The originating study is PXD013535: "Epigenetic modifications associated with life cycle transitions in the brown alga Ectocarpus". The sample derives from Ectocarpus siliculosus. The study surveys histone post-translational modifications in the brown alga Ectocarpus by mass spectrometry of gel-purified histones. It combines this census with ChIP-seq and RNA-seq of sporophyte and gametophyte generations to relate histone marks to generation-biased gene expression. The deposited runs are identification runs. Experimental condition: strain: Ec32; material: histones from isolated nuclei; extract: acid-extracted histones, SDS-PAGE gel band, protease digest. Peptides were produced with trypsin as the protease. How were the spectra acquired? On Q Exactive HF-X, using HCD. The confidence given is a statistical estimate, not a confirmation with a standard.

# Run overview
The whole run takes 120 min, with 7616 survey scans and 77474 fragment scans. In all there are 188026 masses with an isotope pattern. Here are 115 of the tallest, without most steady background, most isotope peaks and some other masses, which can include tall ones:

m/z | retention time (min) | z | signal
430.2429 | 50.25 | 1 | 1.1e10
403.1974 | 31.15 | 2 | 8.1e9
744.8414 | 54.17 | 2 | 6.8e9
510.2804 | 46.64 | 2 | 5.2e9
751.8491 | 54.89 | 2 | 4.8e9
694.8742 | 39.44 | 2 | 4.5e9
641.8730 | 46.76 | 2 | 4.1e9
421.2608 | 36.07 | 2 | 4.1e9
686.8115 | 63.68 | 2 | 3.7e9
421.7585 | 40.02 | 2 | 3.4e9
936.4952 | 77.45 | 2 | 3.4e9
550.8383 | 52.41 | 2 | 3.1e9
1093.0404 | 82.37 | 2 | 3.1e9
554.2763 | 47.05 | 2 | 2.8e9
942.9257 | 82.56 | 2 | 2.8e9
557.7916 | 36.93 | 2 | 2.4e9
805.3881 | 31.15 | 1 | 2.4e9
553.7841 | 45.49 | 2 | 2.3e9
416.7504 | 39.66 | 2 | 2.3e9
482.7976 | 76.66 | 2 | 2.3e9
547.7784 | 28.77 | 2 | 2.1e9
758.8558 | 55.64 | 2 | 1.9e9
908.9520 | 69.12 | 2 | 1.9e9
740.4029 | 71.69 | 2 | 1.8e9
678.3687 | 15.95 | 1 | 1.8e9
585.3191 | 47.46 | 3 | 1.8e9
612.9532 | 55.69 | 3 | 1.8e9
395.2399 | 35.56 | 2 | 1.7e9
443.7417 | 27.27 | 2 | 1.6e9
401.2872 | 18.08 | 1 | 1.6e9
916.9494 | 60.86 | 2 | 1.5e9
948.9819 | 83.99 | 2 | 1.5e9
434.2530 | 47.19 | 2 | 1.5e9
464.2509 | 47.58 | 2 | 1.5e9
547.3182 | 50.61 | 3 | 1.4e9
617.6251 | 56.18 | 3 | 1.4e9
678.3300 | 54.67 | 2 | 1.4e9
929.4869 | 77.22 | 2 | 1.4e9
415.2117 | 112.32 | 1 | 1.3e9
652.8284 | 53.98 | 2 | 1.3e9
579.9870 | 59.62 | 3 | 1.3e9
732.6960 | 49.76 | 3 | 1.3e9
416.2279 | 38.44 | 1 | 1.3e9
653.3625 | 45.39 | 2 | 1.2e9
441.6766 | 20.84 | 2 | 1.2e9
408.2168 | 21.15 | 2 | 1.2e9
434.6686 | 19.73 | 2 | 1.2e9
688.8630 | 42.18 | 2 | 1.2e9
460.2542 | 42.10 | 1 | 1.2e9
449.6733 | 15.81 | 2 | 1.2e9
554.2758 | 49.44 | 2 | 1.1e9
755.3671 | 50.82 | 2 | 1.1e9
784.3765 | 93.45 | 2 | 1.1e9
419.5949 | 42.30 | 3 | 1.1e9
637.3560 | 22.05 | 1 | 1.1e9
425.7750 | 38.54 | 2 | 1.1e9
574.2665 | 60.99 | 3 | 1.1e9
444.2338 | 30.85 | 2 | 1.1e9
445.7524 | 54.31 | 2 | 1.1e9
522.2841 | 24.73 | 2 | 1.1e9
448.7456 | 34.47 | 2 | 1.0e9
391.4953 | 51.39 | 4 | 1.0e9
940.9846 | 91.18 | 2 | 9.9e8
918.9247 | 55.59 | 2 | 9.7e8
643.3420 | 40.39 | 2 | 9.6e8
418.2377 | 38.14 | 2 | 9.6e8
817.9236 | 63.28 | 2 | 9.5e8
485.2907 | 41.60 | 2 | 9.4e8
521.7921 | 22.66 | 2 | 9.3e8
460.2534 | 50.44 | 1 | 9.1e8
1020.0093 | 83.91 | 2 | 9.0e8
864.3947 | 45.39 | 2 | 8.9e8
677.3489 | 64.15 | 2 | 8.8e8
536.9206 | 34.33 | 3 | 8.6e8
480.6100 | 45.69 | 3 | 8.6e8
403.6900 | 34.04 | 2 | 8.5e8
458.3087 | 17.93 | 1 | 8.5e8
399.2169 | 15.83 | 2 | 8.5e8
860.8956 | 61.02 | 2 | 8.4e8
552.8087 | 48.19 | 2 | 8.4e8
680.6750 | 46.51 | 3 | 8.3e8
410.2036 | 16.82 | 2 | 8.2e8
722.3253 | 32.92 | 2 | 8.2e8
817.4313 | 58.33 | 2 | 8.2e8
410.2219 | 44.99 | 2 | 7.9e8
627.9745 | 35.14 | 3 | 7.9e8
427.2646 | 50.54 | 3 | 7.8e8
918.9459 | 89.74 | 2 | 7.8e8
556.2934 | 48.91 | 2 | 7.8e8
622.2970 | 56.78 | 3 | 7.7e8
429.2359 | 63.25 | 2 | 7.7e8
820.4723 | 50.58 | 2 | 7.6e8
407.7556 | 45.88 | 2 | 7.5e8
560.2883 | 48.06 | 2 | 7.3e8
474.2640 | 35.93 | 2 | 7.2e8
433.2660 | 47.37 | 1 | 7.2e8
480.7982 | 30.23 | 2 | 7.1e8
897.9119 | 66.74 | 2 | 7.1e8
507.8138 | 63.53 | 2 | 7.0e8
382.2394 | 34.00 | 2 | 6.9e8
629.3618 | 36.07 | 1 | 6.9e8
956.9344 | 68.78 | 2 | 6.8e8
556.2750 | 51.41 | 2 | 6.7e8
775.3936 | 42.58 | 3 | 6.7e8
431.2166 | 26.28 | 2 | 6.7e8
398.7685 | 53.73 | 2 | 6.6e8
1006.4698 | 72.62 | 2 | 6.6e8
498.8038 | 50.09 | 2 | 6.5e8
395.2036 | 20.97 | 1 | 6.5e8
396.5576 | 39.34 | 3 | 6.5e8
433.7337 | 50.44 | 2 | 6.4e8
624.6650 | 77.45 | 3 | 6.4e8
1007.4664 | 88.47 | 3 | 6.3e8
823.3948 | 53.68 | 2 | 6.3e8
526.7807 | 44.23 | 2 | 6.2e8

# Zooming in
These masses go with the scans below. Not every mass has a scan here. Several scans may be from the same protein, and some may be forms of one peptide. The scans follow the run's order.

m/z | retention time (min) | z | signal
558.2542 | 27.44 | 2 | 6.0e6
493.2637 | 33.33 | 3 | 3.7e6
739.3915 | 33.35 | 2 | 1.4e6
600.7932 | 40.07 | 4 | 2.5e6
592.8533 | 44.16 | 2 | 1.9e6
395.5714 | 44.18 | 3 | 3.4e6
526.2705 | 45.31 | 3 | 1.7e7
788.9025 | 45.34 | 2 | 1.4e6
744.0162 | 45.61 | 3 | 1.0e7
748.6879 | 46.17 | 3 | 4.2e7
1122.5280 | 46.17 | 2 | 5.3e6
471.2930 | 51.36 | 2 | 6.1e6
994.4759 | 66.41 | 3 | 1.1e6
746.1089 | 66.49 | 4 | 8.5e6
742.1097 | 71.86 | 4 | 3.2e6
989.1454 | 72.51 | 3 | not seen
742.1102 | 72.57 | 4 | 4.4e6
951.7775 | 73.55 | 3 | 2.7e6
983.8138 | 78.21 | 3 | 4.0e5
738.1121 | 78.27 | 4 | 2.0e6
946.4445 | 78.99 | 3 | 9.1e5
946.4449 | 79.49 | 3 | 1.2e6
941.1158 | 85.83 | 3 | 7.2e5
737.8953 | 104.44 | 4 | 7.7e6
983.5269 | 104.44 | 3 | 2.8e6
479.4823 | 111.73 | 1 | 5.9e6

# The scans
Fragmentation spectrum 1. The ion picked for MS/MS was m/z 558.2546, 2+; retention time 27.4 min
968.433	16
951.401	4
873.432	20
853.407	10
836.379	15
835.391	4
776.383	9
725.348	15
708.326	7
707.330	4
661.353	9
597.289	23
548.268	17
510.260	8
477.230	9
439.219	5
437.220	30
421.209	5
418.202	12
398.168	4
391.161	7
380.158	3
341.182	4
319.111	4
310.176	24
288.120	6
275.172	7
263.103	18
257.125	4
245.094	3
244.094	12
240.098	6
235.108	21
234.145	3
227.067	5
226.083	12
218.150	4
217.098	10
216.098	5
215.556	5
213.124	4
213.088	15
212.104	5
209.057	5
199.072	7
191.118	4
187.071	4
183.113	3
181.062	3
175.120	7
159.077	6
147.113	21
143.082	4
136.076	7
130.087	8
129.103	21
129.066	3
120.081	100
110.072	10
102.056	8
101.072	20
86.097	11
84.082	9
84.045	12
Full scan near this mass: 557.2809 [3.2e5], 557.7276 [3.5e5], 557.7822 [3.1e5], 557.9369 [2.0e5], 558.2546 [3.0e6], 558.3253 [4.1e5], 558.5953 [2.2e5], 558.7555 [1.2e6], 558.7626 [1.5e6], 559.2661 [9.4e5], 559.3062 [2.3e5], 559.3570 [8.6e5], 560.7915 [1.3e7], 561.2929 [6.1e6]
Plausible peptides:
1) FDQQSAEYK 0.99
Peak assignments: 84.045: immonium E-H2O | 84.082: immonium K-NH3 | 101.072: immonium Q | 102.056: immonium E | 120.081: immonium F | 129.103: y1-H2O | 130.087: y1-NH3 | 136.076: immonium Y | 147.113: y1 | 159.077: int(SA) | 216.098: int(QS) | 235.108: a2 | 244.094: int(DQ) | 245.094: b2-H2O | 257.125: int(QQ) | 263.103: b2 | 288.120: int(SAE) | 310.176: y2 | 391.161: b3 | 418.202: y7-H2O^2+ | 421.209: y3-H2O | 439.219: y3 | 510.260: y4 | 597.289: y5 | 708.326: y6-NH3 | 725.348: y6 | 835.391: y7-H2O | 836.379: y7-NH3 | 853.407: y7 | 968.433: y8

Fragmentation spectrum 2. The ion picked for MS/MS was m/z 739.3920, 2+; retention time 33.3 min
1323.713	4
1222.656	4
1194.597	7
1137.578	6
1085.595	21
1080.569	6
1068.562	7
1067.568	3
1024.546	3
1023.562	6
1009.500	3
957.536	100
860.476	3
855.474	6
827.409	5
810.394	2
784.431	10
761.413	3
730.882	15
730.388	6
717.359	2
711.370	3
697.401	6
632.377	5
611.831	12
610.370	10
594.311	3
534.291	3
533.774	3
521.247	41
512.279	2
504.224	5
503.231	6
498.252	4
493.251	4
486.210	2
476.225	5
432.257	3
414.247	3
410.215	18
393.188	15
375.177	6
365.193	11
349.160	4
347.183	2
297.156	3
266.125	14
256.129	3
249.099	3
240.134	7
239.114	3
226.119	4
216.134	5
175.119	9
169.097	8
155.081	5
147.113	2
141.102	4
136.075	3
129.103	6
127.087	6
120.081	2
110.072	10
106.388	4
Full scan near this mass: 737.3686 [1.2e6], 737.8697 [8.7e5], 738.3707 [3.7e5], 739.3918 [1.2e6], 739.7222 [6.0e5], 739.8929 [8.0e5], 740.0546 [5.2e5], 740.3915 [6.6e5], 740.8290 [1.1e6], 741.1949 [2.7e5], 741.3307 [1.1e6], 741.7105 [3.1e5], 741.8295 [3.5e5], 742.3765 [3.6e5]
Plausible peptides:
1) GPTHQPVETVSGLR 0.99
Peak assignments: 110.072: immonium H | 127.087: a2 | 155.081: b2 | 175.119: y1 | 226.119: int(QP) | 239.114: int(TH) | 256.129: b3 | 266.125: int(HQ) | 365.193: a4 | 375.177: b4-H2O | 393.188: b4 | 414.247: y4-H2O | 432.257: y4 | 493.251: a5 | 503.231: b5-H2O | 504.224: b5-NH3 | 521.247: b5 | 534.291: y10-H2O^2+ | 611.831: y11^2+ | 632.377: y6 | 730.388: precursor-H2O^2+ | 730.882: precursor-NH3^2+ | 761.413: y7 | 860.476: y8 | 957.536: y9 | 1068.562: y10-NH3 | 1085.595: y10 | 1222.656: y11 | 1323.713: y12

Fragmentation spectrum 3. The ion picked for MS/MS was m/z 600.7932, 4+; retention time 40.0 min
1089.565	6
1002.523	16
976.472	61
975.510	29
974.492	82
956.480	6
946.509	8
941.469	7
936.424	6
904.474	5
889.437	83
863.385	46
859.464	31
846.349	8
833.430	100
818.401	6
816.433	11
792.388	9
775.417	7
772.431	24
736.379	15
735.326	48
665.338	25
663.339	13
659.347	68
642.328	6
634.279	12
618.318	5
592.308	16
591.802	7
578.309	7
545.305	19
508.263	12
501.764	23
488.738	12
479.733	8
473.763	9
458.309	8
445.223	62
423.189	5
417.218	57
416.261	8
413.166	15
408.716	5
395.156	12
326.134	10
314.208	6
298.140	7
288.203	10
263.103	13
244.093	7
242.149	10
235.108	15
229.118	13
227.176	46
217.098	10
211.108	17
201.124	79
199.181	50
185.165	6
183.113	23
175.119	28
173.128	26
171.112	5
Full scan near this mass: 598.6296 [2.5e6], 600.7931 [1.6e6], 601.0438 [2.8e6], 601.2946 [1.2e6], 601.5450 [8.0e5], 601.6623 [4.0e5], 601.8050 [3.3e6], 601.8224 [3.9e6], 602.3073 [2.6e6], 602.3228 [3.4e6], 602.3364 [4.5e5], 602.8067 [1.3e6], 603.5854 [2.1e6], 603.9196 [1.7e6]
Plausible peptides:
1) FDQQSAEYKEEVLPASC(+71.04)TKR 0.40
2) other 0.60
Peak assignments: 175.119: y1 | 235.108: a2 | 263.103: b2 | 417.218: y7^2+ | 473.763: y8^2+ | 578.309: y4 | 665.338: y5 | 736.379: y6 | 833.430: y7 | 889.437: y15-NH3^2+ | 941.469: y16^2+ | 946.509: y8

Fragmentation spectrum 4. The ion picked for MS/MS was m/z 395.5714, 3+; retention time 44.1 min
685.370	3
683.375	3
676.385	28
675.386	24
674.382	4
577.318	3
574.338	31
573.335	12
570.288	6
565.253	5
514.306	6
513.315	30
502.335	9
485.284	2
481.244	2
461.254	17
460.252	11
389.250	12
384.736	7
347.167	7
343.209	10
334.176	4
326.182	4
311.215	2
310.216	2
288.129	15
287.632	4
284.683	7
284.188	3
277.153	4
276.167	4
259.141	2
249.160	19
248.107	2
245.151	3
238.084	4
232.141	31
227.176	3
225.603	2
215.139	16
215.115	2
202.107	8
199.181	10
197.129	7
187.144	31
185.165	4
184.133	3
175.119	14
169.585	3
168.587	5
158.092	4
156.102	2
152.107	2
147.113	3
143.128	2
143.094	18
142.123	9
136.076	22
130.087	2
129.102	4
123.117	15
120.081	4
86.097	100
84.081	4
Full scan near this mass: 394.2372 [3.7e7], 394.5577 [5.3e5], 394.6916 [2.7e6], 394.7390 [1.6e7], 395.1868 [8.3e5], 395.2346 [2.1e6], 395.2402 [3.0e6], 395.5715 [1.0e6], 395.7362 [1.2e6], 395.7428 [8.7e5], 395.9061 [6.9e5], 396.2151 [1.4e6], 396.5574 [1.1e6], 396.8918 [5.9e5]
Plausible peptides:
1) KDGPTALILTR 0.99
Peak assignments: 84.081: immonium K-NH3 | 86.097: immonium L/I | 158.092: y1-NH3 | 175.119: y1 | 259.141: y2-NH3 | 276.167: y2 | 389.250: y3 | 481.244: b5-H2O | 502.335: y4 | 570.288: b6 | 683.375: b7

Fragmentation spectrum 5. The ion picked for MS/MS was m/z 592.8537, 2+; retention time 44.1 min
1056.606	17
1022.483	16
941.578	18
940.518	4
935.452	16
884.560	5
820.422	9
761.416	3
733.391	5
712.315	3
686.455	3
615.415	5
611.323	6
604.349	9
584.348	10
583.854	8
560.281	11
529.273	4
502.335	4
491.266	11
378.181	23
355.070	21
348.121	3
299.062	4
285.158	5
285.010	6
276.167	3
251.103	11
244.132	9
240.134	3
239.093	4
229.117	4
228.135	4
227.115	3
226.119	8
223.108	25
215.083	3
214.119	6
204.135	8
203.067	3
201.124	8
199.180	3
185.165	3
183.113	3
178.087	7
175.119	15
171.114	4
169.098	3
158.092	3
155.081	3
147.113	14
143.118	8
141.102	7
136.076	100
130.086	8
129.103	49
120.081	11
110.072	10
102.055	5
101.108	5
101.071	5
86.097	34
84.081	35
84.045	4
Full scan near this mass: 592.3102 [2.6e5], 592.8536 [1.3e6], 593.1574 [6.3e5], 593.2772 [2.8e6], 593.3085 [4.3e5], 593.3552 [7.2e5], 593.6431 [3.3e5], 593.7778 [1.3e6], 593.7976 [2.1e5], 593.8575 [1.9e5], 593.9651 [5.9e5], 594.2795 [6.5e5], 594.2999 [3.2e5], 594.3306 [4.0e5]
Same neutral mass as scan 4, at another charge and at about the same time. Shared peaks include that scan's y1, y2 and y4.
Plausible peptides:
1) KDGPTALILTR 0.99
Peak assignments: 84.081: immonium K-NH3 | 86.097: immonium L/I | 101.108: a1 | 158.092: y1-NH3 | 175.119: y1 | 226.119: b2-H2O | 244.132: b2 | 276.167: y2 | 502.335: y4 | 583.854: precursor-H2O^2+ | 615.415: y5 | 686.455: y6 | 884.560: y8 | 941.578: y9 | 1056.606: y10

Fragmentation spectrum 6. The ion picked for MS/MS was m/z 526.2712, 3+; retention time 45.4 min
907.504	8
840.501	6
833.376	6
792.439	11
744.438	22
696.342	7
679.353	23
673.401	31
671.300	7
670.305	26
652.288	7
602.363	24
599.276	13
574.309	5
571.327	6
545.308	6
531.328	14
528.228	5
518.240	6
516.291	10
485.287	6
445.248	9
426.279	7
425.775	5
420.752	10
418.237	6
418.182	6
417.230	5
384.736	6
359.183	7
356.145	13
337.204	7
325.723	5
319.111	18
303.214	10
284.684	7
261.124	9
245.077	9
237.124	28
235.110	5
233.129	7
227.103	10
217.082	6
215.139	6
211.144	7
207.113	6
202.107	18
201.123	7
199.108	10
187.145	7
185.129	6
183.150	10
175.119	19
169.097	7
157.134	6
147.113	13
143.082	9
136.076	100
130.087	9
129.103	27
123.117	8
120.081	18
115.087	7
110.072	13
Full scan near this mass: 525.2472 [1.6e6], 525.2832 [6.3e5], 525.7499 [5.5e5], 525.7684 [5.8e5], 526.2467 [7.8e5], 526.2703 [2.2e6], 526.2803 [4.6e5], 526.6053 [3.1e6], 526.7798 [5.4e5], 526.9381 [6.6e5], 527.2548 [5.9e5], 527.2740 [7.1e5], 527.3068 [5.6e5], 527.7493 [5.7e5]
Plausible peptides:
1) PEETAAAYAAALDRK 0.99
Peak assignments: 115.087: int(AA-CO) | 129.103: y1-H2O | 130.087: y1-NH3 | 136.076: immonium Y | 143.082: int(AA) | 147.113: y1 | 157.134: int(AL-CO) | 185.129: int(AL) | 199.108: a2 | 207.113: int(AY-CO) | 227.103: b2 | 235.110: int(AY) | 303.214: y2 | 337.204: y6^2+ | 356.145: b3 | 418.237: y3 | 445.248: y8-H2O^2+ | 516.291: y10-H2O^2+ | 528.228: b5 | 531.328: y4 | 602.363: y5 | 670.305: b7 | 673.401: y6 | 744.438: y7 | 833.376: b8 | 907.504: y8

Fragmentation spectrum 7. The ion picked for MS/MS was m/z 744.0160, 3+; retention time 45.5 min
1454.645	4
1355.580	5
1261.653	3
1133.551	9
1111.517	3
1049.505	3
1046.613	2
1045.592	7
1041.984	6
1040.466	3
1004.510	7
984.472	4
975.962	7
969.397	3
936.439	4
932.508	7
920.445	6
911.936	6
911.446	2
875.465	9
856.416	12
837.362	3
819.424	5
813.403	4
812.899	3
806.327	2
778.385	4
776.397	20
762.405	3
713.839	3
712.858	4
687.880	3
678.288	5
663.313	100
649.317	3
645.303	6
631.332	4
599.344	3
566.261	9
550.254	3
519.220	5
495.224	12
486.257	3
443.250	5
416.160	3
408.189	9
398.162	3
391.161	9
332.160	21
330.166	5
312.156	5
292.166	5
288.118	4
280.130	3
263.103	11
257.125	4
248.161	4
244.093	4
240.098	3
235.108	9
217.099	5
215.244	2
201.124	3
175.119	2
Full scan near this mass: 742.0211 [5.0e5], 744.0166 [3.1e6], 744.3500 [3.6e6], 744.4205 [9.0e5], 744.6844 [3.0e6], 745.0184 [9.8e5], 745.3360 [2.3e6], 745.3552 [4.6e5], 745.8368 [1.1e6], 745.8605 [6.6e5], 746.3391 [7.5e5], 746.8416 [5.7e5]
Against scan 1, this peptide measures about 1114.53 Da heavier. Shared peaks include scan 1's b2 and b3. Moved by the same mass: that scan's y1 to 1261.653 (y11 here).
Plausible peptides:
1) FDQQSAEYKEEVLPASC(+57.02)TK 0.99
Peak assignments: 235.108: a2 | 244.093: int(DQ) | 248.161: y2 | 257.125: int(QQ) | 263.103: b2 | 288.118: int(SAE) | 292.166: int(YK) | 332.160: y6^2+ | 391.161: b3 | 408.189: y3 | 416.160: int(PASC(+57.02)) | 486.257: int(KEEV) | 495.224: y4 | 519.220: b4 | 550.254: int(EYKE) | 566.261: y5 | 631.332: y11^2+ | 645.303: y6-H2O | 663.313: y6 | 678.288: b11^2+ | 712.858: y12^2+ | 776.397: y7 | 806.327: b7 | 812.899: y14^2+ | 813.403: y14^2+ M+1 | 856.416: y15^2+ | 875.465: y8 | 911.446: y16-H2O^2+ | 911.936: b16^2+ | 920.445: y16^2+ | 969.397: b8 | 975.962: y17-NH3^2+ | 984.472: y17^2+ | 1004.510: y9 | 1041.984: y18^2+ | 1133.551: y10 | 1261.653: y11 | 1355.580: b11 | 1454.645: b12

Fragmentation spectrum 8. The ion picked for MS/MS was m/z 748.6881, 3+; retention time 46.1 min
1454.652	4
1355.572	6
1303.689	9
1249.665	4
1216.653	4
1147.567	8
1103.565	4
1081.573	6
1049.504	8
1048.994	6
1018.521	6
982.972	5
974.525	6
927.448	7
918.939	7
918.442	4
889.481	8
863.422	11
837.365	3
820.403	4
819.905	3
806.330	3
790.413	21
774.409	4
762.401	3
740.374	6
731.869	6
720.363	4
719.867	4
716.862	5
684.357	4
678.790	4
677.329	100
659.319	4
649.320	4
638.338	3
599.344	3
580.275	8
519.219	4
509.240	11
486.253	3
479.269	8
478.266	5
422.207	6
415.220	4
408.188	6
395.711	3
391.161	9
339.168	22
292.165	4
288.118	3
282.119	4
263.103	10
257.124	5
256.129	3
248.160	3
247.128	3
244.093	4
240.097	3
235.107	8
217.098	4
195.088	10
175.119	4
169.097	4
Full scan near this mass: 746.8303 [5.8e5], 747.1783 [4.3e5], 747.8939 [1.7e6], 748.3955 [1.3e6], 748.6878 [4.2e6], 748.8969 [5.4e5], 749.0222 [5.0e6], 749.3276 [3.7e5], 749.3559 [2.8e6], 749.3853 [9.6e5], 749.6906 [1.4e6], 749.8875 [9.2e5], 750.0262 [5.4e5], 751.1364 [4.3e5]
Against scan 7, this peptide measures about 14.02 Da heavier. Shared peaks include scan 7's b2, b3, b4, b7, b11, b12 and y2. Shifted by that mass, divided by the ion's charge: scan 7's y3 to 422.207, y4 to 509.240, y5 to 580.275, y6 to 677.329, y6^2+ to 339.168.
Plausible peptides:
1) FDQQSAEYKEEVLPASC(+71.04)TK 0.90
Peak assignments: 169.097: int(PA) | 235.107: a2 | 244.093: int(DQ) | 248.160: y2 | 256.129: int(PAS) | 257.124: int(QQ) | 263.103: b2 | 288.118: int(SAE) | 292.165: int(YK) | 339.168: y6^2+ | 391.161: b3 | 395.711: y7^2+ | 422.207: y3 | 486.253: int(KEEV) | 509.240: y4 | 519.219: b4 | 580.275: y5 | 638.338: y11^2+ | 659.319: y6-H2O | 677.329: y6 | 719.867: y12^2+ | 720.363: y12^2+ M+1 | 790.413: y7 | 806.330: b7 | 819.905: y14^2+ | 820.403: y14^2+ M+1 | 863.422: y15^2+ | 889.481: y8 | 918.442: y16-H2O^2+ | 918.939: y16-NH3^2+ | 927.448: y16^2+ | 982.972: y17-NH3^2+ | 1018.521: y9 | 1048.994: y18^2+ | 1049.504: y18^2+ M+1 | 1147.567: y10 | 1355.572: b11 | 1454.652: b12

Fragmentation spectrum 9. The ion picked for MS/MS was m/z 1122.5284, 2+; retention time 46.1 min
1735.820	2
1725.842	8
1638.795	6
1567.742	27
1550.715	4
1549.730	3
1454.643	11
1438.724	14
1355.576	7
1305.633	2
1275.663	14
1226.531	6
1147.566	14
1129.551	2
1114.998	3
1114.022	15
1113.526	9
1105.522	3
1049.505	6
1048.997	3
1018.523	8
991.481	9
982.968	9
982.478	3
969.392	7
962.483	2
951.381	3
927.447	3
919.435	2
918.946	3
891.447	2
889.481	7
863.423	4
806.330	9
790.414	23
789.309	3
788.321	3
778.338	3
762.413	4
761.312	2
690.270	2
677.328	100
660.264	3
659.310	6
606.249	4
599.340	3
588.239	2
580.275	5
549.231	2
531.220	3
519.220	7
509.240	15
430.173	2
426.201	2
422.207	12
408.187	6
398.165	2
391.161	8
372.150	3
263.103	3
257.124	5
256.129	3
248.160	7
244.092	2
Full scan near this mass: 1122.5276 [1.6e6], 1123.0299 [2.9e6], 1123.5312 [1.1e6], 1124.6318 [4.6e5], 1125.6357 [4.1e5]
The same neutral mass as scan 8, in a different charge state and at about the same time. Recurring here: scan 8's y6, y7, y8, y9, y10, y15^2+, y16^2+ and y18^2+.
Plausible peptides:
1) FDQQSAEYKEEVLPASC(+71.04)TK 0.90
Peak assignments: 244.092: int(DQ) | 248.160: y2 | 256.129: int(PAS) | 257.124: int(QQ) | 263.103: b2 | 372.150: int(DQQ) | 391.161: b3 | 422.207: y3 | 430.173: int(PASC(+71.04)) | 509.240: y4 | 519.220: b4 | 531.220: int(PASC(+71.04)T) | 580.275: y5 | 588.239: b5-H2O | 606.249: b5 | 660.264: b6-NH3 | 677.328: y6 | 778.338: a7 | 788.321: b7-H2O | 789.309: b7-NH3 | 790.414: y7 | 806.330: b7 | 863.423: y15^2+ | 889.481: y8 | 918.946: y16-NH3^2+ | 927.447: y16^2+ | 951.381: b8-H2O | 969.392: b8 | 982.478: y17-H2O^2+ | 982.968: y17-NH3^2+ | 991.481: y17^2+ | 1018.523: y9 | 1048.997: y18^2+ | 1049.505: y18^2+ M+1 | 1113.526: precursor-H2O^2+ | 1114.022: precursor-NH3^2+ | 1129.551: y10-H2O | 1147.566: y10 | 1226.531: b10 | 1275.663: y11 | 1355.576: b11 | 1438.724: y12 | 1454.643: b12 | 1549.730: b13-H2O | 1638.795: y14 | 1725.842: y15 | 1735.820: b15

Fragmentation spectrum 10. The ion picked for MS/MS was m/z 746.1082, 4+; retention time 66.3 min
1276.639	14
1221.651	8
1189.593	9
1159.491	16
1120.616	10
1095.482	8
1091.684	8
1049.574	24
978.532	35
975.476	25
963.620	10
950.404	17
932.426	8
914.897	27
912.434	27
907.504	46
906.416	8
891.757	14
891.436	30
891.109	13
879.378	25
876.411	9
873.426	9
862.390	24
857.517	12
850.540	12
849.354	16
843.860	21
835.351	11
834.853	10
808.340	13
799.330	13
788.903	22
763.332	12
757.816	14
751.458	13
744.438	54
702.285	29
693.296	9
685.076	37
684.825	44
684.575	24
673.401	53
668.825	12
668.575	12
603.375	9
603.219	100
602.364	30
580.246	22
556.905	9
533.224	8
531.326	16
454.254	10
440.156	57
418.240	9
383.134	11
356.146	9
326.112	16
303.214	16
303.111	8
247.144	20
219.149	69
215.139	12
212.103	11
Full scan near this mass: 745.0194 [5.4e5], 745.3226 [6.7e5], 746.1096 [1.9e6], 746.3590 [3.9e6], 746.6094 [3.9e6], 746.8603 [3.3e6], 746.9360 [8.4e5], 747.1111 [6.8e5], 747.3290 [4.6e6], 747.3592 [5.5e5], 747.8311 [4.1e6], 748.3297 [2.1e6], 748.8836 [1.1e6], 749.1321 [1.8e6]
Against scan 6, this peptide measures about 1404.61 Da heavier. Shared peaks include scan 6's y2, y3, y4, y5, y6, y7 and y8.
Plausible peptides:
1) VFPNM(+15.99)DVM(+15.99)RPADPEETAAAYAAALDRK 0.99
Peak assignments: 219.149: a2 | 247.144: b2 | 303.214: y2 | 356.146: int(PEE) | 418.240: y3 | 454.254: y8^2+ | 531.326: y4 | 602.364: y5 | 673.401: y6 | 684.575: y25^4+ | 684.825: y25^4+ M+1 | 685.076: y25^4+ M+2 | 744.438: y7 | 788.903: y15^2+ | 873.426: y17-NH3^2+ | 907.504: y8 | 912.434: y25^3+ | 978.532: y9 | 1049.574: y10 | 1120.616: y11 | 1221.651: y12

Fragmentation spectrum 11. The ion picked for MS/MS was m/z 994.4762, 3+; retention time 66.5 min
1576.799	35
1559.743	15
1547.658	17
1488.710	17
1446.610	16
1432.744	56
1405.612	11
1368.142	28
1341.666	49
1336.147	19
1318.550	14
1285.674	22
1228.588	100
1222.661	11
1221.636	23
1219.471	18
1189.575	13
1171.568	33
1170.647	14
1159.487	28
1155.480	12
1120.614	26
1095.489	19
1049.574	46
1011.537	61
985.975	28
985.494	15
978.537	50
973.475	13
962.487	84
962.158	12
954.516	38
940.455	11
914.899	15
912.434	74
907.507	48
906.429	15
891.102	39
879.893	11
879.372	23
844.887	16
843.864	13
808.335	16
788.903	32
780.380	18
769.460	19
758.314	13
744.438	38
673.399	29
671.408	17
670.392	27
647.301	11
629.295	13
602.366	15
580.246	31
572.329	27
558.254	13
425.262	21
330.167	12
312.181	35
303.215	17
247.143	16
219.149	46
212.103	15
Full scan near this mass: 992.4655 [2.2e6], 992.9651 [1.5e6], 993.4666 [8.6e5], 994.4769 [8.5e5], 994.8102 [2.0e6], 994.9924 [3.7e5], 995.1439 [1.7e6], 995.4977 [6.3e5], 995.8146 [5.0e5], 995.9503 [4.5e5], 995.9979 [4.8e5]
The same neutral mass as scan 10, at another charge and at about the same time. The peaks in common include scan 10's y6, y7, y8, y9, y10, y11, y15^2+ and y25^3+.
Plausible peptides:
1) VFPNM(+15.99)DVM(+15.99)RPADPEETAAAYAAALDRK 0.90
Peak assignments: 219.149: a2 | 247.143: b2 | 303.215: y2 | 602.366: y5 | 673.399: y6 | 744.438: y7 | 780.380: y15-NH3^2+ | 788.903: y15^2+ | 907.507: y8 | 912.434: y25^3+ | 978.537: y9 | 1049.574: y10 | 1120.614: y11 | 1336.147: y25-CH4SO^2+ | 1368.142: y25^2+ | 1405.612: b12 | 1576.799: y15
Likely also present: DLTLTGAVDQM(+15.99)YSEM(+15.99)AGR, charge 2, m/z 995.45; its peaks: 330.167: b3 | 1219.471: y10 | 1446.610: y13 | 1547.658: y14

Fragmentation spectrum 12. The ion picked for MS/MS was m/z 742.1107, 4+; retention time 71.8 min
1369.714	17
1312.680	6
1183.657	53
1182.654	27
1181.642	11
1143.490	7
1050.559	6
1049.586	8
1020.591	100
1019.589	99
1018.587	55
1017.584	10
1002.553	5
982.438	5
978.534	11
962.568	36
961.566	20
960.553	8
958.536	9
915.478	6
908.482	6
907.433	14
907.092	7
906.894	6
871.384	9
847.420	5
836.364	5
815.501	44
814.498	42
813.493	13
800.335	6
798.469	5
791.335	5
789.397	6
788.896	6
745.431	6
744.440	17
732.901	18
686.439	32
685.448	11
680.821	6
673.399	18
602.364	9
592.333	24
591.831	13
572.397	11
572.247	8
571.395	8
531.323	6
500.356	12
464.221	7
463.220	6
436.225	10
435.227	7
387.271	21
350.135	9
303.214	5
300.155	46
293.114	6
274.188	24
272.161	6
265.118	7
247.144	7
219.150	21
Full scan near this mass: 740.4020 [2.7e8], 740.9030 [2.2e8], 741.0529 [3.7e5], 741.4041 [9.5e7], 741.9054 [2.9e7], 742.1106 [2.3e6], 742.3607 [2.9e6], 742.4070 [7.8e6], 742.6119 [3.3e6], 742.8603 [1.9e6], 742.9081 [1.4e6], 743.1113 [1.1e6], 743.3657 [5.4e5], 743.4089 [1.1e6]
Against scan 10, the neutral mass is about 15.99 Da lighter. The peaks in common include that scan's y2, y4, y5, y6, y7, y9, y10 and y15^2+. Shifted by that mass, divided by the ion's charge: scan 10's y25^3+ to 907.092.
Plausible peptides:
1) VFPNMDVM(+15.99)RPADPEETAAAYAAALDRK 0.55
2) VFPNM(+15.99)DVMRPADPEETAAAYAAALDRK 0.35
Peak assignments, assuming the first: 219.150: a2 | 247.144: b2 | 303.214: y2 | 531.323: y4 | 572.247: b5-NH3 | 602.364: y5 | 673.399: y6 | 744.440: y7 | 788.896: y15^2+ | 789.397: y15^2+ M+1 | 907.092: y25^3+ | 907.433: y25^3+ M+1 | 978.534: y9 | 1049.586: y10

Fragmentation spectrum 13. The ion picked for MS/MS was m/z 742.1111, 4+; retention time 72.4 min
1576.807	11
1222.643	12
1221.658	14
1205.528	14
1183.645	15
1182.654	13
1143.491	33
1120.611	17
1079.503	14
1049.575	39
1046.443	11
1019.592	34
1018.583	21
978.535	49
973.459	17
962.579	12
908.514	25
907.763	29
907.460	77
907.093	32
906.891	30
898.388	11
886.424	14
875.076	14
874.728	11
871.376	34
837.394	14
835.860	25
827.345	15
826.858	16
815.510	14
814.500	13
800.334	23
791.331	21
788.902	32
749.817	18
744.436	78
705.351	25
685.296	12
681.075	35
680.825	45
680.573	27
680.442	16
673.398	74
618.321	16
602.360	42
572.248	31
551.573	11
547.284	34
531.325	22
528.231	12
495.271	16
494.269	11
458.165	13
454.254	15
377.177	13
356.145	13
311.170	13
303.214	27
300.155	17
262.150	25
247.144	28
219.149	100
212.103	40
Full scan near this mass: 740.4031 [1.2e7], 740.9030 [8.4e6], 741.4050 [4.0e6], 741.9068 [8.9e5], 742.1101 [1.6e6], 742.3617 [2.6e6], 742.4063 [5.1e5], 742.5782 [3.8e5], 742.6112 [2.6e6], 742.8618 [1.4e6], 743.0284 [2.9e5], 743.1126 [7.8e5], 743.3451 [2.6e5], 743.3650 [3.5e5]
Compared with scan 10, the neutral mass is about 15.99 Da lighter. Recurring here: that scan's y6, y7, y8^2+, y9, y10, y11, y12 and y15^2+. Moved by the same mass, divided by the ion's charge: scan 10's y25^3+ to 907.093, y25^4+ to 680.573.
Plausible peptides:
1) VFPNMDVM(+15.99)RPADPEETAAAYAAALDRK 0.55
2) VFPNM(+15.99)DVMRPADPEETAAAYAAALDRK 0.35
Peak assignments, assuming the first: 219.149: a2 | 247.144: b2 | 300.155: int(ALD) | 303.214: y2 | 356.145: int(PEE) | 454.254: y8^2+ | 528.231: int(PEETA) | 531.325: y4 | 572.248: b5-NH3 | 602.360: y5 | 673.398: y6 | 680.573: y25^4+ | 680.825: y25^4+ M+1 | 681.075: y25^4+ M+2 | 744.436: y7 | 788.902: y15^2+ | 907.093: y25^3+ | 978.535: y9 | 1049.575: y10 | 1120.611: y11 | 1221.658: y12 | 1576.807: y15

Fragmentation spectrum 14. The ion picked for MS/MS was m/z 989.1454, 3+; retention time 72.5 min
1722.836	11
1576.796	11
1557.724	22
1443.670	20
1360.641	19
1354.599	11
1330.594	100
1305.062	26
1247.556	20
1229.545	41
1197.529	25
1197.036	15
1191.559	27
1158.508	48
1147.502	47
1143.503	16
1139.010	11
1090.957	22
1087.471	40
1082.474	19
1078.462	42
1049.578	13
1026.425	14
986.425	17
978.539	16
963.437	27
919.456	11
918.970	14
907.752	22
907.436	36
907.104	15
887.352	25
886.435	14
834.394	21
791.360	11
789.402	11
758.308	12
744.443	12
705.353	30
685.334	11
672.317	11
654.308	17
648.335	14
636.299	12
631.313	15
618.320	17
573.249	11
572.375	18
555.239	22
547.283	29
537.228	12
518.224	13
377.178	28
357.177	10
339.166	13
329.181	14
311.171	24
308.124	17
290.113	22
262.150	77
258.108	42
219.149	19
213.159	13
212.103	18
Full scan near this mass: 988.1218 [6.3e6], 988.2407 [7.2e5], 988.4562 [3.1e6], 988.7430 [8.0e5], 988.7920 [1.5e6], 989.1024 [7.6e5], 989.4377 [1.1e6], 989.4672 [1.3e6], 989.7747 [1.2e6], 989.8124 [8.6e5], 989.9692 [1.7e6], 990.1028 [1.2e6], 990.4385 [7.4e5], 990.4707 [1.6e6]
Plausible peptides:
1) VFPNMDVM(+15.99)RPADPEETAAAYAAALDRK 0.30
2) VFPNM(+15.99)DVMRPADPEETAAAYAAALDRK 0.30
3) other 0.40
Peak assignments, assuming the first: 219.149: a2 | 744.443: y7 | 907.104: y25^3+ | 907.436: y25^3+ M+1 | 978.539: y9 | 1049.578: y10 | 1576.796: y15

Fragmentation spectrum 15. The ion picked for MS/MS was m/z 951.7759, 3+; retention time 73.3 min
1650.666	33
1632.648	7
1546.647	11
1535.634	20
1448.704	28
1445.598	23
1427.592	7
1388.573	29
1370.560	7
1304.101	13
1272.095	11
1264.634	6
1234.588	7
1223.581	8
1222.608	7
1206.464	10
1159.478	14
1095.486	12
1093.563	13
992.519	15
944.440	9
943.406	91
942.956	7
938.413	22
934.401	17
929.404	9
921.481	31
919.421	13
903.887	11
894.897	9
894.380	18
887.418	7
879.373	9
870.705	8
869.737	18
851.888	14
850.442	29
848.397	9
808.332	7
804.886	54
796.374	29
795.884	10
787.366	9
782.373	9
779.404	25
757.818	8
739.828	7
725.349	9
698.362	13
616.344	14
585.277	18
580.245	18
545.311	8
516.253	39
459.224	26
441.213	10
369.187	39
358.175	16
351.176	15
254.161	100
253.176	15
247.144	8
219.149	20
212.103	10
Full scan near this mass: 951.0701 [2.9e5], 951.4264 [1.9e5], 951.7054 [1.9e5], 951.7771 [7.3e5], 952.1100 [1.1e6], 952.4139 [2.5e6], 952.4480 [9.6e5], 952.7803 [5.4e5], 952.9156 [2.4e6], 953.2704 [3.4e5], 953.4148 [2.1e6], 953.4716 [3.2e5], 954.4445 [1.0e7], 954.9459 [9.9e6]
Compared with scan 10, the neutral mass is about 128.10 Da lighter. The peaks in common include scan 10's b2. Shifted by that mass: scan 10's y6 to 545.311 (y5 here), y7 to 616.344 (y6 here), y8 to 779.404 (y7 here), y9 to 850.442 (y8 here), y10 to 921.481 (y9 here).
Plausible peptides:
1) VFPNM(+15.99)DVM(+15.99)RPADPEETAAAYAAALDR 0.90
Peak assignments: 219.149: a2 | 247.144: b2 | 441.213: b4-NH3 | 545.311: y5 | 616.344: y6 | 779.404: y7 | 782.373: y15^2+ | 850.442: y8 | 869.737: y24^3+ | 921.481: y9 | 992.519: y10 | 1093.563: y11 | 1222.608: y12 | 1272.095: y24-CH4SO^2+ | 1304.101: y24^2+ | 1448.704: y14

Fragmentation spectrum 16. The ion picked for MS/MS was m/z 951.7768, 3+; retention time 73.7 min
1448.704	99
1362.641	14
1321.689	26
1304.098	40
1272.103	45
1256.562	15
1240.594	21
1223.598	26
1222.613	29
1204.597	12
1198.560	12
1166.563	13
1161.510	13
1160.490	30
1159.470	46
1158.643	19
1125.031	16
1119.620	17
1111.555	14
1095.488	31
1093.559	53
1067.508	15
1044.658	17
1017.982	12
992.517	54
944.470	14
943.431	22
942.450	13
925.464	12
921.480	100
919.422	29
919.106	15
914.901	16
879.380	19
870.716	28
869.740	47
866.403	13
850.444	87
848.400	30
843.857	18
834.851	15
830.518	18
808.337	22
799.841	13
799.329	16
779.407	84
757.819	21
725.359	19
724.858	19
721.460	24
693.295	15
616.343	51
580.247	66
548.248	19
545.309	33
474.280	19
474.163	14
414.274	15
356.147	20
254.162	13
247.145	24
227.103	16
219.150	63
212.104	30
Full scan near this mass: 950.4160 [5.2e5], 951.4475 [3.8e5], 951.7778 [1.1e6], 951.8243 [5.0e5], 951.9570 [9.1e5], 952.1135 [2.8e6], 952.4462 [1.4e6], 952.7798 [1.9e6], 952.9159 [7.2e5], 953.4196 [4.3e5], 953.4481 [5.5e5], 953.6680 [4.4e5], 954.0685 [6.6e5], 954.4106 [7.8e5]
The same precursor as scan 15 and at about the same time. Shared peaks include scan 15's y8, y9, y10, y11, y12, y14, y24^2+ and y24^3+.
Plausible peptides:
1) VFPNM(+15.99)DVM(+15.99)RPADPEETAAAYAAALDR 0.99
Peak assignments: 212.104: int(PN) | 219.150: a2 | 227.103: int(PE) | 247.145: b2 | 254.162: int(RP) | 356.147: int(PEE) | 474.163: int(PNM(+15.99)D) | 545.309: y5 | 616.343: y6 | 724.858: y14^2+ | 725.359: y14^2+ M+1 | 779.407: y7 | 850.444: y8 | 866.403: y17^2+ | 869.740: y24^3+ | 921.480: y9 | 944.470: y18^2+ | 992.517: y10 | 1017.982: y19^2+ | 1067.508: y20^2+ | 1093.559: y11 | 1125.031: y21^2+ | 1198.560: y22^2+ | 1204.597: y12-H2O | 1222.613: y12 | 1272.103: y24-CH4SO^2+ | 1304.098: y24^2+ | 1448.704: y14

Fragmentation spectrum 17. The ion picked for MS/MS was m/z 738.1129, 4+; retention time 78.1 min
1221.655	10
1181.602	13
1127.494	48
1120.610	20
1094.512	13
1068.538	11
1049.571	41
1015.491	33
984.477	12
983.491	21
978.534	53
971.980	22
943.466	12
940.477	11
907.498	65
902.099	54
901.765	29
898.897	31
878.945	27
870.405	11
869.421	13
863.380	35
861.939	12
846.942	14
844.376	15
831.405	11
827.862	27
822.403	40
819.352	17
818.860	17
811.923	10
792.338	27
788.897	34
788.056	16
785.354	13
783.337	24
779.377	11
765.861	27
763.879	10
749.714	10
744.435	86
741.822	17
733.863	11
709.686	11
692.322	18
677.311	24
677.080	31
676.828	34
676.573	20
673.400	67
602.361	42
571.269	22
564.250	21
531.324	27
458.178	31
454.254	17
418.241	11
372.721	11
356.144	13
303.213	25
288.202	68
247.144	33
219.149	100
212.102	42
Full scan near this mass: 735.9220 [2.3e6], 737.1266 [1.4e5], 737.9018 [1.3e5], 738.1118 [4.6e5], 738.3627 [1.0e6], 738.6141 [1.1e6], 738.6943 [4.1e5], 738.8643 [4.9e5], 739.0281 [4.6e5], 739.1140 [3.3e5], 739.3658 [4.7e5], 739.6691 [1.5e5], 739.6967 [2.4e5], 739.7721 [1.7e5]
Against scan 10, the neutral mass is about 31.98 Da lighter. Recurring here: that scan's y7, y8, y8^2+, y9, y10, y11, y12 and y15^2+. Shifted by that mass, divided by the ion's charge: that scan's y25^3+ to 901.765, y25^4+ to 676.573.
Plausible peptides:
1) VFPNMDVMRPADPEETAAAYAAALDRK 0.99
Peak assignments: 212.102: int(PN) | 219.149: a2 | 247.144: b2 | 303.213: y2 | 356.144: int(PEE) | 372.721: y7^2+ | 418.241: y3 | 454.254: y8^2+ | 531.324: y4 | 571.269: b5-H2O | 602.361: y5 | 673.400: y6 | 676.573: y25^4+ | 676.828: y25^4+ M+1 | 677.080: y25^4+ M+2 | 744.435: y7 | 788.897: y15^2+ | 831.405: y23^3+ | 869.421: y24^3+ | 901.765: y25^3+ | 902.099: y25^3+ M+1 | 907.498: y8 | 978.534: y9 | 1049.571: y10 | 1120.610: y11 | 1221.655: y12

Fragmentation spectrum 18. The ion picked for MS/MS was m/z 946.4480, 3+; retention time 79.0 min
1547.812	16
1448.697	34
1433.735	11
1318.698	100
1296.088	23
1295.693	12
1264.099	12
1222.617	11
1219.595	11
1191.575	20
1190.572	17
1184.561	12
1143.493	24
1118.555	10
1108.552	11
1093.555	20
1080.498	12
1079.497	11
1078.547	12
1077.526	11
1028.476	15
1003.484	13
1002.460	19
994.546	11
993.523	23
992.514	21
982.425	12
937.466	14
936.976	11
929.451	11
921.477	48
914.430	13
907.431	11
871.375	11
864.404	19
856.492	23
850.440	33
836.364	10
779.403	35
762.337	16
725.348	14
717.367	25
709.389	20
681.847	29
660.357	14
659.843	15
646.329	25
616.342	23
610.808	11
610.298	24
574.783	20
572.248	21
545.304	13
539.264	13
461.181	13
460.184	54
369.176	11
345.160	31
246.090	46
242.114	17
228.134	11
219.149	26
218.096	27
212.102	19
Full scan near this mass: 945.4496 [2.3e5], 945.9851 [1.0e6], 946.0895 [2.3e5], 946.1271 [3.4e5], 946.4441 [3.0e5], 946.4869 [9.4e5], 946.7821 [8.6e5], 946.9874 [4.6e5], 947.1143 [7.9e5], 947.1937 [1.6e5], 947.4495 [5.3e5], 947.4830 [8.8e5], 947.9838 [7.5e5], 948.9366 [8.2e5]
Plausible peptides:
1) VFPNMDVM(+15.99)RPADPEETAAAYAAALDR 0.45
2) VFPNM(+15.99)DVMRPADPEETAAAYAAALDR 0.40
Peak assignments, assuming the first: 219.149: a2 | 460.184: int(NMDV) | 545.304: y5 | 572.248: b5-NH3 | 616.342: y6 | 779.403: y7 | 850.440: y8 | 864.404: y24^3+ | 921.477: y9 | 992.514: y10 | 993.523: y10 M+1 | 1093.555: y11 | 1264.099: y24-CH4SO^2+ | 1296.088: y24^2+ | 1448.697: y14

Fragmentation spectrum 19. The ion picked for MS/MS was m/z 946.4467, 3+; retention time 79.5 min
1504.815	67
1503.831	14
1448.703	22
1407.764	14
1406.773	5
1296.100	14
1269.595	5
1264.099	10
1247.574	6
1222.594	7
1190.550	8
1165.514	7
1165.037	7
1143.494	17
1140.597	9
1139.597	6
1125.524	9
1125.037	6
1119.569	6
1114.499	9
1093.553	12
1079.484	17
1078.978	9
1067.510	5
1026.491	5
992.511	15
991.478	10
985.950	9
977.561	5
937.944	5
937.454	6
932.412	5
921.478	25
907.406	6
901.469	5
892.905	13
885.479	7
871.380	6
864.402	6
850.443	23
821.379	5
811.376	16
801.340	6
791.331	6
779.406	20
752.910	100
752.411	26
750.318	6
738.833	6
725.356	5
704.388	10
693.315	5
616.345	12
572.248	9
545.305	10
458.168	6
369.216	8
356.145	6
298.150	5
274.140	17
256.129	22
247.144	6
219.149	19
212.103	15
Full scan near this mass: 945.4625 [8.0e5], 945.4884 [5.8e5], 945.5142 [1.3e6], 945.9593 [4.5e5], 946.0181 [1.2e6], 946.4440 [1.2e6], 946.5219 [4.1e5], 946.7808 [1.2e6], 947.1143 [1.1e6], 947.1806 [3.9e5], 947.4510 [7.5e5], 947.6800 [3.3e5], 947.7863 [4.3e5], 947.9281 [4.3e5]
Relative to scan 15, this peptide measures about 15.99 Da lighter. Shared peaks include scan 15's y6, y7, y8, y9, y10, y11, y12 and y14. Moved by the same mass, divided by the ion's charge: that scan's y24^2+ to 1296.100, y24^3+ to 864.402.
Plausible peptides:
1) VFPNMDVM(+15.99)RPADPEETAAAYAAALDR 0.98
Peak assignments: 219.149: a2 | 247.144: b2 | 356.145: int(PEE) | 458.168: int(PNMD) | 545.305: y5 | 572.248: b5-NH3 | 616.345: y6 | 779.406: y7 | 850.443: y8 | 864.402: y24^3+ | 921.478: y9 | 932.412: b8-H2O | 992.511: y10 | 1067.510: y20^2+ | 1093.553: y11 | 1125.037: y21^2+ | 1190.550: y22^2+ | 1222.594: y12 | 1247.574: y23^2+ | 1264.099: y24-CH4SO^2+ | 1296.100: y24^2+ | 1448.703: y14

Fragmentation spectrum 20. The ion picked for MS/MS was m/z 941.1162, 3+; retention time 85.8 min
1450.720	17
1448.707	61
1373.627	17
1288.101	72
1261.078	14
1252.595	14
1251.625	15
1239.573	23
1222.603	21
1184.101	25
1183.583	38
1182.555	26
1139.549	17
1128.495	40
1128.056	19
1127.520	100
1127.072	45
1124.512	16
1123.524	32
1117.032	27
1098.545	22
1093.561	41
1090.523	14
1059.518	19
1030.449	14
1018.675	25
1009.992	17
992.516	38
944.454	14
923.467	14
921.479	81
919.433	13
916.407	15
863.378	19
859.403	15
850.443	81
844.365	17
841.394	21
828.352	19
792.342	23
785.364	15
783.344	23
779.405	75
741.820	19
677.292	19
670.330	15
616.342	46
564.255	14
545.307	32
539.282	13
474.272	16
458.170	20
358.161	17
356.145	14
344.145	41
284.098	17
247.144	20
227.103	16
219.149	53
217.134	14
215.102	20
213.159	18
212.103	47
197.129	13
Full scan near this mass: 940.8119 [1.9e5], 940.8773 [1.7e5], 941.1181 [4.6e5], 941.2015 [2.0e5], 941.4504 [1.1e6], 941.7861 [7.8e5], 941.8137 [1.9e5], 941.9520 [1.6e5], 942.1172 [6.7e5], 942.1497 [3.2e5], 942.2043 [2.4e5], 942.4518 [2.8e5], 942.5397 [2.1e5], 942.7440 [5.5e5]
Against scan 19, the neutral mass is about 15.99 Da lighter. The peaks in common include that scan's y6, y7, y8, y9, y10, y11, y12 and y14. Moved by the same mass, divided by the ion's charge: that scan's y20^2+ to 1059.518, y21^2+ to 1117.032, y22^2+ to 1182.555, y23^2+ to 1239.573, y24^2+ to 1288.101.
Plausible peptides:
1) VFPNMDVMRPADPEETAAAYAAALDR 0.99
Peak assignments: 212.103: int(PN) | 215.102: int(DV) | 219.149: a2 | 227.103: int(PE) | 247.144: b2 | 356.145: int(PEE) | 458.170: int(PNMD) | 474.272: y4 | 545.307: y5 | 616.342: y6 | 779.405: y7 | 785.364: b7-H2O | 850.443: y8 | 916.407: b8-H2O | 921.479: y9 | 992.516: y10 | 1009.992: y19^2+ | 1059.518: y20^2+ | 1090.523: b9 | 1093.561: y11 | 1117.032: y21^2+ | 1182.555: y22^2+ | 1222.603: y12 | 1239.573: y23^2+ | 1288.101: y24^2+ | 1373.627: b12 | 1448.707: y14

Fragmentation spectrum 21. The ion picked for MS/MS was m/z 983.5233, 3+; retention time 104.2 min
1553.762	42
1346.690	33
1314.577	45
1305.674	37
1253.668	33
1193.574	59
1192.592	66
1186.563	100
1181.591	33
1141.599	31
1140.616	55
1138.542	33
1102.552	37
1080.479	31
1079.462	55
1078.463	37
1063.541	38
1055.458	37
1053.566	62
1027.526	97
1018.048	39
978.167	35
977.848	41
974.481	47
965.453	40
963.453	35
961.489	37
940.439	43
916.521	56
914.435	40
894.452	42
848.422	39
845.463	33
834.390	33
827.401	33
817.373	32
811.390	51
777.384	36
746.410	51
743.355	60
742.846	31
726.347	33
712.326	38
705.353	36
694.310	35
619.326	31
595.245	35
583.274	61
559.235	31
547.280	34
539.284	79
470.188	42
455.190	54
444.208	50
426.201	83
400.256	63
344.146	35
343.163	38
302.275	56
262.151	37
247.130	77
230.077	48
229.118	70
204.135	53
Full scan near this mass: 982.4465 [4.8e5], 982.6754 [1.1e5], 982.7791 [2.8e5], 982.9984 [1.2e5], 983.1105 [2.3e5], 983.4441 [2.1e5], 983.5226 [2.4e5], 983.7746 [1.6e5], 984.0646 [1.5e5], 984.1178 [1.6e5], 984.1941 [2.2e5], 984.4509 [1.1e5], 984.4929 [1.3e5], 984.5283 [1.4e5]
Plausible peptides:
1) KEEGDLELIILAAGSEVQHAVAAADTLGK 0.90
Peak assignments: 204.135: y2 | 400.256: y4-H2O | 426.201: b4-H2O | 444.208: b4 | 559.235: b5 | 746.410: y8 | 845.463: y9 | 848.422: y18^2+ | 914.435: b8 | 916.521: y10 | 977.848: precursor-NH3^3+ | 1018.048: y21^2+ | 1027.526: b9 | 1053.566: y11 | 1140.616: b10 | 1553.762: y16

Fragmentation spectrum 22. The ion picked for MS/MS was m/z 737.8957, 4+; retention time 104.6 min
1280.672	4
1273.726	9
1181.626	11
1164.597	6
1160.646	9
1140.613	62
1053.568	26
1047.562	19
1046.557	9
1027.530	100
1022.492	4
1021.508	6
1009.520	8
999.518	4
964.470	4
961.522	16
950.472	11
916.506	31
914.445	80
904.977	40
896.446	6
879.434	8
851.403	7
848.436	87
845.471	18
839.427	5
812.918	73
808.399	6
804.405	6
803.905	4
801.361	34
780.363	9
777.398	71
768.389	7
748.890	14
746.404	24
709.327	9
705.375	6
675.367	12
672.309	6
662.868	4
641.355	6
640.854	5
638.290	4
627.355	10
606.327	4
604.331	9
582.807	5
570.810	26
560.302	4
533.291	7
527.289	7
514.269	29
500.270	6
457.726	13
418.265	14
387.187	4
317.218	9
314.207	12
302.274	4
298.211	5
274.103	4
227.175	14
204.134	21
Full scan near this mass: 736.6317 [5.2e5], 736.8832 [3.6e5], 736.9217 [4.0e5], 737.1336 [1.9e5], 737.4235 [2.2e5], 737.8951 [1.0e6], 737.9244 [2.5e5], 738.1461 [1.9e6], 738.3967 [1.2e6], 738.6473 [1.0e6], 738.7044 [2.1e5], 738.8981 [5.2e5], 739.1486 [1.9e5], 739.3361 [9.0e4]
The same neutral mass as scan 21, in a different charge state and at about the same time. The peaks in common include that scan's b9, b10, y2, y8, y9, y10, y11 and y18^2+.
Plausible peptides:
1) KEEGDLELIILAAGSEVQHAVAAADTLGK 0.99
Peak assignments: 204.134: y2 | 227.175: int(LI) | 274.103: int(GSE) | 298.211: int(ILA) | 317.218: y3 | 387.187: b3 | 418.265: y4 | 457.726: b8^2+ | 514.269: b9^2+ | 527.289: y11^2+ | 533.291: y5 | 570.810: b10^2+ | 582.807: y12-NH3^2+ | 604.331: y6 | 627.355: b11^2+ | 640.854: y13^2+ | 641.355: y20^3+ | 662.868: b12^2+ | 675.367: y7 | 705.375: y14^2+ | 746.404: y8 | 748.890: y15^2+ | 768.389: y16-H2O^2+ | 777.398: y16^2+ | 801.361: b7 | 803.905: y17-H2O^2+ | 804.405: y17-NH3^2+ | 812.918: y17^2+ | 839.427: y18-H2O^2+ | 845.471: y9 | 848.436: y18^2+ | 904.977: y19^2+ | 914.445: b8 | 916.506: y10 | 961.522: y20^2+ | 1009.520: b9-H2O | 1027.530: b9 | 1053.568: y11 | 1140.613: b10 | 1164.597: y12-NH3 | 1181.626: y12

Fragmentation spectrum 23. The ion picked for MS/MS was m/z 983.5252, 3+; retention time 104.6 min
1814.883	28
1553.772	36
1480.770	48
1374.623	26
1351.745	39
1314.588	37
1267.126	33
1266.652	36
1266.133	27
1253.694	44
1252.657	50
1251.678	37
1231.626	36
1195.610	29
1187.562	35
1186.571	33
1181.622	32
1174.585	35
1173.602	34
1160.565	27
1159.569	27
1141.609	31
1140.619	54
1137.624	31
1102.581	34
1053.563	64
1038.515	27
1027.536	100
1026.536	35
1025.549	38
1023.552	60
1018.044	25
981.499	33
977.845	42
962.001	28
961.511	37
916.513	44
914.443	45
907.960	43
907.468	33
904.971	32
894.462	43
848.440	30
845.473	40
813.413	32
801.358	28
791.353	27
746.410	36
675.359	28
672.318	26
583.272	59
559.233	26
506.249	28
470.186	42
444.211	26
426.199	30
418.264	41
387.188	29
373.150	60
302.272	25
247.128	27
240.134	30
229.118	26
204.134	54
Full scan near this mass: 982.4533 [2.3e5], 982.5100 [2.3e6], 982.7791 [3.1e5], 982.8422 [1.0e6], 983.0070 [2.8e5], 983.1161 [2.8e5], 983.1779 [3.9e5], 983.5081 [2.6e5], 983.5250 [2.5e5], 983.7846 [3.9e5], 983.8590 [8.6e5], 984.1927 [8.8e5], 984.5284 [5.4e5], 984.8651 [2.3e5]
The same neutral mass as scan 22, at another charge and at about the same time. Shared peaks include that scan's y8, y9, y10, y11, y12, y18^2+, y19^2+ and y20^2+.
Plausible peptides:
1) KEEGDLELIILAAGSEVQHAVAAADTLGK 0.99
Peak assignments: 204.134: y2 | 229.118: int(DL) | 240.134: b2-H2O | 387.188: b3 | 418.264: y4 | 426.199: b4-H2O | 444.211: b4 | 559.233: b5 | 672.318: b6 | 675.359: y7 | 746.410: y8 | 801.358: b7 | 845.473: y9 | 848.440: y18^2+ | 904.971: y19^2+ | 914.443: b8 | 916.513: y10 | 961.511: y20^2+ | 977.845: precursor-NH3^3+ | 1018.044: y21^2+ | 1027.536: b9 | 1053.563: y11 | 1137.624: b22^2+ | 1140.619: b10 | 1181.622: y12 | 1253.694: b11 | 1266.133: b25^2+ | 1553.772: y16

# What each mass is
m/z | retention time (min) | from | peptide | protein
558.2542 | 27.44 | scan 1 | FDQQSAEYK | transketolase (D7FQF5)
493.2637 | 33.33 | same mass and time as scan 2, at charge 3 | GPTHQPVETVSGLR | transketolase (D7FQF5)
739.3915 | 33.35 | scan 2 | GPTHQPVETVSGLR | transketolase (D7FQF5)
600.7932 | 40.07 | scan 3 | FDQQSAEYKEEVLPASC(+71.04)TKR (only a guess) | transketolase (D7FQF5), if the peptide is right
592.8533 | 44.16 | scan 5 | KDGPTALILTR | transketolase (D7FQF5)
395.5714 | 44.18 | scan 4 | KDGPTALILTR | transketolase (D7FQF5)
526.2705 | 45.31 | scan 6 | PEETAAAYAAALDRK | transketolase (D7FQF5)
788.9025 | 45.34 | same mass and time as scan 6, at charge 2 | PEETAAAYAAALDRK | transketolase (D7FQF5)
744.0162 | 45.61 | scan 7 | FDQQSAEYKEEVLPASC(+57.02)TK | transketolase (D7FQF5)
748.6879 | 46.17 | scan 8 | FDQQSAEYKEEVLPASC(+71.04)TK | transketolase (D7FQF5)
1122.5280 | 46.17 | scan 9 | FDQQSAEYKEEVLPASC(+71.04)TK | transketolase (D7FQF5)
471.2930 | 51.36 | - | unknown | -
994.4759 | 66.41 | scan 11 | VFPNM(+15.99)DVM(+15.99)RPADPEETAAAYAAALDRK | transketolase (D7FQF5)
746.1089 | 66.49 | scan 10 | VFPNM(+15.99)DVM(+15.99)RPADPEETAAAYAAALDRK | transketolase (D7FQF5)
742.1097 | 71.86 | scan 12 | VFPNMDVM(+15.99)RPADPEETAAAYAAALDRK (site uncertain) | transketolase (D7FQF5)
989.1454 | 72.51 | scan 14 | VFPNMDVM(+15.99)RPADPEETAAAYAAALDRK (only a guess) | transketolase (D7FQF5), if the peptide is right
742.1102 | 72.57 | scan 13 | VFPNMDVM(+15.99)RPADPEETAAAYAAALDRK (site uncertain) | transketolase (D7FQF5)
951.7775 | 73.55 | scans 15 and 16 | VFPNM(+15.99)DVM(+15.99)RPADPEETAAAYAAALDR | transketolase (D7FQF5)
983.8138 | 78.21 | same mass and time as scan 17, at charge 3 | VFPNMDVMRPADPEETAAAYAAALDRK | transketolase (D7FQF5)
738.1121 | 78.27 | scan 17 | VFPNMDVMRPADPEETAAAYAAALDRK | transketolase (D7FQF5)
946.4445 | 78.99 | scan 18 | VFPNMDVM(+15.99)RPADPEETAAAYAAALDR (site uncertain) | transketolase (D7FQF5)
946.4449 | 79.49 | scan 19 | VFPNMDVM(+15.99)RPADPEETAAAYAAALDR | transketolase (D7FQF5)
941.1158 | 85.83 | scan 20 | VFPNMDVMRPADPEETAAAYAAALDR | transketolase (D7FQF5)
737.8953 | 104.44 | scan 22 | KEEGDLELIILAAGSEVQHAVAAADTLGK | transketolase (D7FQF5)
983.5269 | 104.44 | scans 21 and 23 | KEEGDLELIILAAGSEVQHAVAAADTLGK | transketolase (D7FQF5)
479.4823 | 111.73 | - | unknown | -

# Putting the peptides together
- Scans 1, 2, 4, 5, 6, 7, 8, 9, 10, 11, 12, 13, 15, 16, 17, 18, 19, 20, 21, 22 and 23: 8 peptides of transketolase (Esi_0002_0327, D7FQF5). These scans cover residues 537-587, 614-642 and 655-673 of its 729 residues. Scans 3 and 14 may belong here too.